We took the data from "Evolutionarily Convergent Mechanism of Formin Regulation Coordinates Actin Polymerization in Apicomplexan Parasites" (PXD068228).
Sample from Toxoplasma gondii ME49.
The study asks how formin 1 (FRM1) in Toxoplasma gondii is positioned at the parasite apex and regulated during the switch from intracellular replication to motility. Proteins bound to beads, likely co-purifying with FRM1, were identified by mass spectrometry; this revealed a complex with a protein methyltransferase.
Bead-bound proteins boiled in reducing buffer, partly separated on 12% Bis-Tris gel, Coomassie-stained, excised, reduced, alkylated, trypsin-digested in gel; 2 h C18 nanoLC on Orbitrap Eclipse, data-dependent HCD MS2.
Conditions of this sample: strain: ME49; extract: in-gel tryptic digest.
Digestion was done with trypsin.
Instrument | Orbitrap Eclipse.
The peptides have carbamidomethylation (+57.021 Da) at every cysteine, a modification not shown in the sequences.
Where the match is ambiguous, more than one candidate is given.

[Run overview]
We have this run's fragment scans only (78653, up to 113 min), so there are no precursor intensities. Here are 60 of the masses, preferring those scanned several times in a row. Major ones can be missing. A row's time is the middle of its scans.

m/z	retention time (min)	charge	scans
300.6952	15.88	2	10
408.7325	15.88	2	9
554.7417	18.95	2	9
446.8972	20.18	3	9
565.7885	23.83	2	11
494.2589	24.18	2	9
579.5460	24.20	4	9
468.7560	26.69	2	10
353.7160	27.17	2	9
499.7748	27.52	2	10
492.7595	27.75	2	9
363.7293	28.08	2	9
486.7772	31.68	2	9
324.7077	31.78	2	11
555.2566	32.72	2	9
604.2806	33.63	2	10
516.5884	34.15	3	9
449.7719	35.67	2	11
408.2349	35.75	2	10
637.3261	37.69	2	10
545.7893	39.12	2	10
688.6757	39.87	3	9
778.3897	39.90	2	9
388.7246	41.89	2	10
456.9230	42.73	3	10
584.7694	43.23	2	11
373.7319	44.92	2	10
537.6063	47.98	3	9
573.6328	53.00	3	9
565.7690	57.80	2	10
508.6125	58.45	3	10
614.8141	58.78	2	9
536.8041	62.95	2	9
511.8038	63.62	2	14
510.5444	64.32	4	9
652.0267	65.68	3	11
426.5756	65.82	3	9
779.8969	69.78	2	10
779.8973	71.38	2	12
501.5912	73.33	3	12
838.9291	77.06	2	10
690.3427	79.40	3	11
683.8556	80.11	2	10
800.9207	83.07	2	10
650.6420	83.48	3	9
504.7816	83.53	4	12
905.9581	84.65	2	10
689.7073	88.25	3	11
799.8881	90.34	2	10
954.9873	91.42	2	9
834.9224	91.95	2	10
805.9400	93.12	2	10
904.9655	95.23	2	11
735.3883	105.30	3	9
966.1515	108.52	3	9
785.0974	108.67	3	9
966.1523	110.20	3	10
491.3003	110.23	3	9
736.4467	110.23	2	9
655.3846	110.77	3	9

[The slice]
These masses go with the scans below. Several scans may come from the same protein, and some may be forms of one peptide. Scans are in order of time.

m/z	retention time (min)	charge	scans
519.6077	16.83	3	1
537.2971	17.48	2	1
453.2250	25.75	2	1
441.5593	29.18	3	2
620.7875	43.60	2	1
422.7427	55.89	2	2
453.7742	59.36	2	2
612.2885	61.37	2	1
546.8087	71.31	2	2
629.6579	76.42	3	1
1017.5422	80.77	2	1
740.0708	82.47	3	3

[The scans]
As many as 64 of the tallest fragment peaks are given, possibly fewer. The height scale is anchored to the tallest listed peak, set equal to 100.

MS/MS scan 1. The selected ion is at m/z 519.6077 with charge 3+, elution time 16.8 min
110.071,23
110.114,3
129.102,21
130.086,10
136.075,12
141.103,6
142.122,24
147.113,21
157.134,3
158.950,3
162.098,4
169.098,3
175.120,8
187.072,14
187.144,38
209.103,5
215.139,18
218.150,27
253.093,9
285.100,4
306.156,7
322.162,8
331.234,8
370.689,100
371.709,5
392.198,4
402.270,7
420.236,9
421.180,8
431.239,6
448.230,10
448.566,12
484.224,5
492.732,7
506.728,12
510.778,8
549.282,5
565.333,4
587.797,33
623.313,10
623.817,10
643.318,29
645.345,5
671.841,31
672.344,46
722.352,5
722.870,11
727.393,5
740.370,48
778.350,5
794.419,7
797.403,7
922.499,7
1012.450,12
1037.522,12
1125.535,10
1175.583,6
ID: ITPAHDKNDYAIAK - 0.99
From: valine--tRNA ligase (TGME49_253290, S8FAP5)
Ions assigned: 147.113 (y1 +K) | 218.150 (y2 +A) | 331.234 (y3 +I) | 402.270 (y4 +A) | 565.333 (y5 +Y) | 922.499 (y8 +KND) | 1037.522 (y9 +D) | 587.797 (y10++ +H) | 623.313 (y11++ +A) | 671.841 (y12++ +P) | 448.230 (y12+++) | 215.139 (b2 +IT) | 129.102 (y1-H2O) | 130.086 (y1-NH3) | 187.144 (a2) | 306.156 (internal PAH) | 421.180 (internal PAHD) | 549.282 (internal PAHDK) | 110.071 (imm H) | 136.075 (imm Y) | 448.566 (y12+++ M+1) | 623.817 (y11++ M+1) | 672.344 (y12++ M+1)

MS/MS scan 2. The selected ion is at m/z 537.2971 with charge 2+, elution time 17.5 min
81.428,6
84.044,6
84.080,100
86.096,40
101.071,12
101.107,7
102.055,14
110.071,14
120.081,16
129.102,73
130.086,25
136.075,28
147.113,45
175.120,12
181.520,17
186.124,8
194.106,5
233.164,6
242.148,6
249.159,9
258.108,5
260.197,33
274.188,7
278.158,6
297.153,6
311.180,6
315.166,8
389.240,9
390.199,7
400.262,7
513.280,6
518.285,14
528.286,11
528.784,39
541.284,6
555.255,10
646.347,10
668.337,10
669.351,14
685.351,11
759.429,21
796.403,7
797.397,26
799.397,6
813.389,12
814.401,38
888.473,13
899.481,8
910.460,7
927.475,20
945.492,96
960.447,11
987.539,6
ID: KGELQEELK - 0.99
From: valine--tRNA ligase (TGME49_253290, S8FAP5)
Ions assigned: 147.113 (y1 +K) | 260.197 (y2 +L) | 389.240 (y3 +E) | 518.285 (y4 +E) | 646.347 (y5 +Q) | 759.429 (y6 +L) | 888.473 (y7 +E) | 945.492 (y8 +G) | 186.124 (b2 +KG) | 315.166 (b3 +E) | 685.351 (b6 +LQE) | 814.401 (b7 +E) | 927.475 (b8 +L) | 129.102 (y1-H2O) | 130.086 (y1-NH3) | 297.153 (b3-H2O) | 668.337 (b6-NH3) | 910.460 (b8-NH3) | 101.107 (a1) | 899.481 (a8) | 528.286 (precursor-H2O++) | 528.784 (precursor-NH3++) | 258.108 (internal QE) | 84.044 (imm E-H2O) | 84.080 (imm K-NH3) | 86.096 (imm L/I) | 101.071 (imm Q) | 102.055 (imm E)

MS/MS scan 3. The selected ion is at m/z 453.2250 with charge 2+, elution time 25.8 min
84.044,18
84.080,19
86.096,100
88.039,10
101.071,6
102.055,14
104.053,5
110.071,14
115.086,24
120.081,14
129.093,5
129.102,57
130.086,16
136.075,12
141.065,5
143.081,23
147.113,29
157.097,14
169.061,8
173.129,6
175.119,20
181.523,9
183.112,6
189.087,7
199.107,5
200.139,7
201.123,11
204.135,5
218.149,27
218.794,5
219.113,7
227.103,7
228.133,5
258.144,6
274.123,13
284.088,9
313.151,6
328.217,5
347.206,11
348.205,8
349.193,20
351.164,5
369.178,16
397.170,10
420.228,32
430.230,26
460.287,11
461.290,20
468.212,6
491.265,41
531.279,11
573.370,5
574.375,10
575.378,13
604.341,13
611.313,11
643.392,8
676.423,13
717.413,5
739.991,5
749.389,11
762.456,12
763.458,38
ID: EGDLAAMAK - 0.99
From: valine--tRNA ligase (TGME49_253290, S8FAP5)
Ions assigned: 147.113 (y1 +K) | 218.149 (y2 +A) | 349.193 (y3 +M) | 420.228 (y4 +A) | 491.265 (y5 +A) | 604.341 (y6 +L) | 129.102 (y1-H2O) | 130.086 (y1-NH3) | 200.139 (y2-H2O) | 201.123 (y2-NH3) | 169.061 (b2-H2O) | 284.088 (b3-H2O) | 397.170 (b4-H2O) | 468.212 (b5-H2O) | 102.055 (a1) | 274.123 (internal AAM) | 84.044 (imm E-H2O) | 84.080 (imm K-NH3) | 86.096 (imm L/I) | 88.039 (imm D) | 104.053 (imm M)

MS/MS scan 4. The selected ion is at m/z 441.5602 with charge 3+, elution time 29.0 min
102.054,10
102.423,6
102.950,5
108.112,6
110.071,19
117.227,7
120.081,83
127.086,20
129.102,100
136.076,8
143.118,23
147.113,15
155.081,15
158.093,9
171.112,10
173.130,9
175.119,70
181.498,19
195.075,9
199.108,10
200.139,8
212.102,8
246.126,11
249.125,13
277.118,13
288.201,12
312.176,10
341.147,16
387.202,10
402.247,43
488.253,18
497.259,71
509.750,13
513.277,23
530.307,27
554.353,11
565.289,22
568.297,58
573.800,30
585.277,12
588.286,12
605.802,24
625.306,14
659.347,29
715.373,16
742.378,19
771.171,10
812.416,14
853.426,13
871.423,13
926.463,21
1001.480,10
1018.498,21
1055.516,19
ID: IGPEGGPFAGQHR - 0.99
From: valine--tRNA ligase (TGME49_253290, S8FAP5)
Ions assigned: 175.119 (y1 +R) | 312.176 (y2 +H) | 497.259 (y4 +GQ) | 568.297 (y5 +A) | 715.373 (y6 +F) | 812.416 (y7 +P) | 926.463 (y9 +GG) | 1055.516 (y10 +E) | 171.112 (b2 +IG) | 158.093 (y1-NH3) | 143.118 (a2) | 212.102 (internal GGP) | 341.147 (internal GPEG) | 102.054 (imm E) | 110.071 (imm H) | 120.081 (imm F)

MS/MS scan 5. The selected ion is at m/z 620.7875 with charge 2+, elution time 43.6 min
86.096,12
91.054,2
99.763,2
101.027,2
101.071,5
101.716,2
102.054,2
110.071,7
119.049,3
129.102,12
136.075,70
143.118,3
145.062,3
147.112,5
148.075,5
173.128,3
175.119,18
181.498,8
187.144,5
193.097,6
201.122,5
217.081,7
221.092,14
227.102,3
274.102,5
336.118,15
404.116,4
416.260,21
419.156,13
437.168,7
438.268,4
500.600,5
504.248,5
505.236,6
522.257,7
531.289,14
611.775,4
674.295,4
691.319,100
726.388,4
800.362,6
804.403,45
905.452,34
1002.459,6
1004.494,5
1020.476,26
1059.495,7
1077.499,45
ID: YGDTICDQLR - 0.99
From: valine--tRNA ligase (TGME49_253290, S8FAP5)
Ions assigned: 175.119 (y1 +R) | 416.260 (y3 +QL) | 531.289 (y4 +D) | 691.319 (y5 +C) | 804.403 (y6 +I) | 905.452 (y7 +T) | 1020.476 (y8 +D) | 1077.499 (y9 +G) | 221.092 (b2 +YG) | 336.118 (b3 +D) | 437.168 (b4 +T) | 674.295 (y5-NH3) | 1002.459 (y8-H2O) | 1059.495 (y9-H2O) | 419.156 (b4-H2O) | 193.097 (a2) | 611.775 (precursor-H2O++) | 217.081 (internal DT) | 274.102 (internal GDT) | 86.096 (imm L/I) | 101.071 (imm Q) | 136.075 (imm Y)

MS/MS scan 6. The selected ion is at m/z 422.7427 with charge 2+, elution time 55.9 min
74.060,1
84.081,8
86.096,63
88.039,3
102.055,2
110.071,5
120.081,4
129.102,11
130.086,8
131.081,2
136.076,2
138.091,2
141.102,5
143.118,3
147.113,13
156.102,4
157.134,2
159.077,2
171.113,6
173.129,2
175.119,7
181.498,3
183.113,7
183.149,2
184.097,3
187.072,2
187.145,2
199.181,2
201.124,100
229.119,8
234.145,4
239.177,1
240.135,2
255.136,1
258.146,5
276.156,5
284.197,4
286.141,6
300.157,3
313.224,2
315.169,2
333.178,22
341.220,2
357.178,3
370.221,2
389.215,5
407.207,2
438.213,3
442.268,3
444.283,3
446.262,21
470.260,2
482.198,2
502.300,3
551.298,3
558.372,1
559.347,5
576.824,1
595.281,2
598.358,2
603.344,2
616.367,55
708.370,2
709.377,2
ID: DLGLLGEK - 0.99
From: valine--tRNA ligase (TGME49_253290, S8FAP5)
Ions assigned: 147.113 (y1 +K) | 276.156 (y2 +E) | 333.178 (y3 +G) | 446.262 (y4 +L) | 559.347 (y5 +L) | 616.367 (y6 +G) | 229.119 (b2 +DL) | 286.141 (b3 +G) | 129.102 (y1-H2O) | 130.086 (y1-NH3) | 315.169 (y3-H2O) | 598.358 (y6-H2O) | 88.039 (a1) | 201.124 (a2) | 258.146 (a3) | 143.118 (internal LG-CO) | 159.077 (internal GE-CO) | 171.113 (internal LG) | 187.072 (internal GE) | 284.197 (internal LGL) | 300.157 (internal LGE) | 341.220 (internal GLLG) | 84.081 (imm K-NH3) | 86.096 (imm L/I) | 102.055 (imm E)

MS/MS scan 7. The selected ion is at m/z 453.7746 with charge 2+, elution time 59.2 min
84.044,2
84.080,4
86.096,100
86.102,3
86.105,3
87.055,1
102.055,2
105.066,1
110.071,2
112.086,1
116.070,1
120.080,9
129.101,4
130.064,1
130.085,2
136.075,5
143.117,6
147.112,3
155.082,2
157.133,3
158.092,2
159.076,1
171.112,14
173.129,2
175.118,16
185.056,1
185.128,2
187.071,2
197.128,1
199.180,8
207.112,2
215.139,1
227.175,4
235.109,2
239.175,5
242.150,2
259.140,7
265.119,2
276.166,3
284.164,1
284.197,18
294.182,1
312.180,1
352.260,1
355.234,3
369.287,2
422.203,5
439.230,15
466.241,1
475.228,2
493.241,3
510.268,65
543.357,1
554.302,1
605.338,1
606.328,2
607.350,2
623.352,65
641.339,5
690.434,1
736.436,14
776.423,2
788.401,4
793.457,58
ID: LGLLAYTR - 0.99
From: valine--tRNA ligase (TGME49_253290, S8FAP5)
Ions assigned: 175.118 (y1 +R) | 276.166 (y2 +T) | 439.230 (y3 +Y) | 510.268 (y4 +A) | 623.352 (y5 +L) | 312.180 (y5++) | 736.436 (y6 +L) | 793.457 (y7 +G) | 171.112 (b2 +LG) | 284.197 (b3 +L) | 158.092 (y1-NH3) | 259.140 (y2-NH3) | 422.203 (y3-NH3) | 493.241 (y4-NH3) | 605.338 (y5-H2O) | 606.328 (y5-NH3) | 776.423 (y7-NH3) | 143.117 (a2) | 157.133 (internal LA-CO) | 185.128 (internal LA) | 199.180 (internal LL-CO) | 207.112 (internal AY-CO) | 227.175 (internal LL) | 235.109 (internal AY) | 265.119 (internal YT) | 355.234 (internal GLLA) | 86.096 (imm L/I) | 112.086 (imm R-NH3) | 136.075 (imm Y)

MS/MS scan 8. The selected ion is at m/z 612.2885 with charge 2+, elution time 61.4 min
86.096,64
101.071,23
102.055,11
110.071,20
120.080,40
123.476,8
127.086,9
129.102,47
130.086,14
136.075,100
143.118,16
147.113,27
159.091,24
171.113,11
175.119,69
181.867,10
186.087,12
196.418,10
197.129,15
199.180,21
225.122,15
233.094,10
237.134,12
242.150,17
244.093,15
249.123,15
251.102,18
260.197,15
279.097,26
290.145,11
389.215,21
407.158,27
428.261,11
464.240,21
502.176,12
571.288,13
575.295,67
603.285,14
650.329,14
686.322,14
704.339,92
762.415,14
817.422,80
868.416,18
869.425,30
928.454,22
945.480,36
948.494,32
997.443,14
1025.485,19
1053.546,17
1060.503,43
ID: YDQLEWVDR - 0.99
From: valine--tRNA ligase (TGME49_253290, S8FAP5)
Ions assigned: 175.119 (y1 +R) | 290.145 (y2 +D) | 389.215 (y3 +V) | 575.295 (y4 +W) | 704.339 (y5 +E) | 817.422 (y6 +L) | 945.480 (y7 +Q) | 1060.503 (y8 +D) | 279.097 (b2 +YD) | 407.158 (b3 +Q) | 686.322 (y5-H2O) | 928.454 (y7-NH3) | 464.240 (y7-H2O++) | 251.102 (a2) | 603.285 (precursor-H2O++) | 242.150 (internal QL) | 244.093 (internal DQ) | 86.096 (imm L/I) | 101.071 (imm Q) | 102.055 (imm E) | 136.075 (imm Y) | 159.091 (imm W)

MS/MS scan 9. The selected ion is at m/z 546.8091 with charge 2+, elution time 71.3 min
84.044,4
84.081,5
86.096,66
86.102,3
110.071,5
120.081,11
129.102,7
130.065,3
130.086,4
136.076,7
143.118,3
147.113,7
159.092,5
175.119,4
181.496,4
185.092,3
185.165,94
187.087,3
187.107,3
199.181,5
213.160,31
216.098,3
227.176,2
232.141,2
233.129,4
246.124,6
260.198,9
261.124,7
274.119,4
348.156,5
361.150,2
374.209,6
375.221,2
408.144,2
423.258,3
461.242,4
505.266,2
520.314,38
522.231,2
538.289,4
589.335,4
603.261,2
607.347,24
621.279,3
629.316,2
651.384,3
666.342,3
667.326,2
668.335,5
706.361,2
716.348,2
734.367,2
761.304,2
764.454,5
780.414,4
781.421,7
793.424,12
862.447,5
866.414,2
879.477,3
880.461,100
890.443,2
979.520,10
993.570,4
ID: LVSWSPYLK - 0.99
From: valine--tRNA ligase (TGME49_253290, S8FAP5)
Ions assigned: 147.113 (y1 +K) | 260.198 (y2 +L) | 423.258 (y3 +Y) | 520.314 (y4 +P) | 607.347 (y5 +S) | 793.424 (y6 +W) | 880.461 (y7 +S) | 979.520 (y8 +V) | 213.160 (b2 +LV) | 129.102 (y1-H2O) | 130.086 (y1-NH3) | 589.335 (y5-H2O) | 862.447 (y7-H2O) | 185.165 (a2) | 185.092 (internal SP) | 187.107 (internal VS) | 233.129 (internal PY-CO) | 246.124 (internal SW-CO) | 261.124 (internal PY) | 274.119 (internal SW) | 348.156 (internal SPY) | 361.150 (internal SWS) | 374.209 (internal PYL) | 461.242 (internal SPYL) | 84.081 (imm K-NH3) | 86.096 (imm L/I) | 136.076 (imm Y) | 159.092 (imm W)

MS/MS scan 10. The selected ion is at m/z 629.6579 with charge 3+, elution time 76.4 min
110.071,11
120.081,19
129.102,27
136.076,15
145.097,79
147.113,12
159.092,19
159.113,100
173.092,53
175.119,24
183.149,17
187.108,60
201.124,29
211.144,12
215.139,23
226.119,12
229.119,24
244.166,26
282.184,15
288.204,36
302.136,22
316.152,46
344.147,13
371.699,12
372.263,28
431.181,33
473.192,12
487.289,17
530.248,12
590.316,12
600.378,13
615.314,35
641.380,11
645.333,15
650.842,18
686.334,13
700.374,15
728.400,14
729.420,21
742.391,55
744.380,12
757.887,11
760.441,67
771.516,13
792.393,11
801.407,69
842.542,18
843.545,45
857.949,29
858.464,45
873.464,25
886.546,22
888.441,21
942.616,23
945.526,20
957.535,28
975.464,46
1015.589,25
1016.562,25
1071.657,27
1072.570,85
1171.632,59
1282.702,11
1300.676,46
ID: TAISDVEVDVEEIDKPK - 0.99
From: valine--tRNA ligase (TGME49_253290, S8FAP5)
Ions assigned: 147.113 (y1 +K) | 244.166 (y2 +P) | 372.263 (y3 +K) | 487.289 (y4 +D) | 600.378 (y5 +I) | 729.420 (y6 +E) | 858.464 (y7 +E) | 957.535 (y8 +V) | 1072.570 (y9 +D) | 1171.632 (y10 +V) | 1300.676 (y11 +E) | 650.842 (y11++) | 700.374 (y12++ +V) | 757.887 (y13++ +D) | 801.407 (y14++ +S) | 857.949 (y15++ +I) | 173.092 (b2 +TA) | 129.102 (y1-H2O) | 792.393 (y14-H2O++) | 145.097 (a2) | 302.136 (internal SDV) | 316.152 (internal ISD) | 344.147 (internal DVE) | 431.181 (internal SDVE) | 473.192 (internal DVEE)

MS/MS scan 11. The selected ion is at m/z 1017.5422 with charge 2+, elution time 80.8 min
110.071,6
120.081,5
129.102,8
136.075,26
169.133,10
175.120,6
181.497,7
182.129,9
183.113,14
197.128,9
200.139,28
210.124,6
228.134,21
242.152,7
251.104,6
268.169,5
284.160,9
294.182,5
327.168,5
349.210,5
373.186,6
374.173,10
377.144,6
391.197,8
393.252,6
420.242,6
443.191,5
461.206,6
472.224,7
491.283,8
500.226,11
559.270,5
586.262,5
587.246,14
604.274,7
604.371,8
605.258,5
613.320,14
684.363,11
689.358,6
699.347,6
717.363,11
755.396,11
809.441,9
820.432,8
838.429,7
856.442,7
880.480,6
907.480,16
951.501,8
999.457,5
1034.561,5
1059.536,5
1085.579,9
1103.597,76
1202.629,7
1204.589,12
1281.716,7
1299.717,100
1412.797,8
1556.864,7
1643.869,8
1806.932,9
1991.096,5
ID: QVYSGSLPVPVSSELAATTK - 0.99
From: valine--tRNA ligase (TGME49_253290, S8FAP5)
Ions assigned: 349.210 (y3 +TTK) | 420.242 (y4 +A) | 491.283 (y5 +A) | 604.371 (y6 +L) | 820.432 (y8 +SE) | 907.480 (y9 +S) | 1103.597 (y11 +PV) | 1299.717 (y13 +PV) | 1412.797 (y14 +L) | 1556.864 (y16 +GS) | 1643.869 (y17 +S) | 1806.932 (y18 +Y) | 228.134 (b2 +QV) | 391.197 (b3 +Y) | 129.102 (y1-H2O) | 1085.579 (y11-H2O) | 1281.716 (y13-H2O) | 210.124 (b2-H2O) | 373.186 (b3-H2O) | 374.173 (b3-NH3) | 461.206 (b4-NH3) | 604.274 (b6-H2O) | 605.258 (b6-NH3) | 717.363 (b7-H2O) | 200.139 (a2) | 169.133 (internal PV-CO) | 197.128 (internal PV) | 251.104 (internal YS) | 284.160 (internal PVS) | 294.182 (internal PVP) | 393.252 (internal PVPV) | 613.320 (internal PVSSEL) | 136.075 (imm Y)

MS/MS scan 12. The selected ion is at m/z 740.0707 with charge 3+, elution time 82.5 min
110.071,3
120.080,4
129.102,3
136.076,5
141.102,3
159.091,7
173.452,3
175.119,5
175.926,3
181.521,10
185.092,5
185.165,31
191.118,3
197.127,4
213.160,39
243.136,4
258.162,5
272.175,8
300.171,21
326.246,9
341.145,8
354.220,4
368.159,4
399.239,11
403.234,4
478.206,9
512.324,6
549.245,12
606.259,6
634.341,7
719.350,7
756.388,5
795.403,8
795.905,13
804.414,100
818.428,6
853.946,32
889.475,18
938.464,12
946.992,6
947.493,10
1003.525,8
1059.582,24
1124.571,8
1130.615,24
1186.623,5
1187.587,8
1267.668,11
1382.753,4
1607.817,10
ID: IVLWVPGADHAGIATQSVVER - 0.99
From: valine--tRNA ligase (TGME49_253290, S8FAP5)
Ions assigned: 175.119 (y1 +R) | 403.234 (y3 +VE) | 818.428 (y7) | 889.475 (y8 +A) | 1059.582 (y10 +GI) | 1130.615 (y11 +A) | 1267.668 (y12 +H) | 634.341 (y12++) | 1607.817 (y16) | 804.414 (y16++) | 853.946 (y17++ +V) | 946.992 (y18++ +W) | 1003.525 (y19++ +L) | 213.160 (b2 +IV) | 326.246 (b3 +L) | 512.324 (b4 +W) | 243.136 (y4-NH3++) | 795.403 (y16-H2O++) | 795.905 (y16-NH3++) | 938.464 (y18-NH3++) | 1382.753 (b14-H2O) | 185.165 (a2) | 197.127 (internal VP) | 272.175 (internal LW-CO) | 300.171 (internal LW) | 341.145 (internal PGAD) | 399.239 (internal VLW) | 478.206 (internal PGADH) | 549.245 (internal PGADHA) | 110.071 (imm H) | 159.091 (imm W) | 947.493 (y18++ M+1)

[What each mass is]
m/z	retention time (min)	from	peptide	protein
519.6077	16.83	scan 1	ITPAHDKNDYAIAK	valine--tRNA ligase (S8FAP5)
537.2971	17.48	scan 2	KGELQEELK	valine--tRNA ligase (S8FAP5)
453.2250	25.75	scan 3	EGDLAAMAK	valine--tRNA ligase (S8FAP5)
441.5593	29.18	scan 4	IGPEGGPFAGQHR	valine--tRNA ligase (S8FAP5)
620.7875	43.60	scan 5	YGDTICDQLR	valine--tRNA ligase (S8FAP5)
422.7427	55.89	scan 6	DLGLLGEK	valine--tRNA ligase (S8FAP5)
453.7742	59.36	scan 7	LGLLAYTR	valine--tRNA ligase (S8FAP5)
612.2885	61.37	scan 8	YDQLEWVDR	valine--tRNA ligase (S8FAP5)
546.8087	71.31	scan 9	LVSWSPYLK	valine--tRNA ligase (S8FAP5)
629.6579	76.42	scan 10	TAISDVEVDVEEIDKPK	valine--tRNA ligase (S8FAP5)
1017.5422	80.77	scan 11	QVYSGSLPVPVSSELAATTK	valine--tRNA ligase (S8FAP5)
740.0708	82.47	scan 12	IVLWVPGADHAGIATQSVVER	valine--tRNA ligase (S8FAP5)

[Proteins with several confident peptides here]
- Scans 1, 2, 3, 4, 5, 6, 7, 8, 9, 10, 11 and 12: 12 peptides of valine--tRNA ligase (TGME49_253290, S8FAP5). These scans cover residues 99-118, 160-180, 209-218, 260-285, 376-389, 405-417, 430-437, 703-710, 793-801, 991-999 and 1083-1091 of its 1106 residues.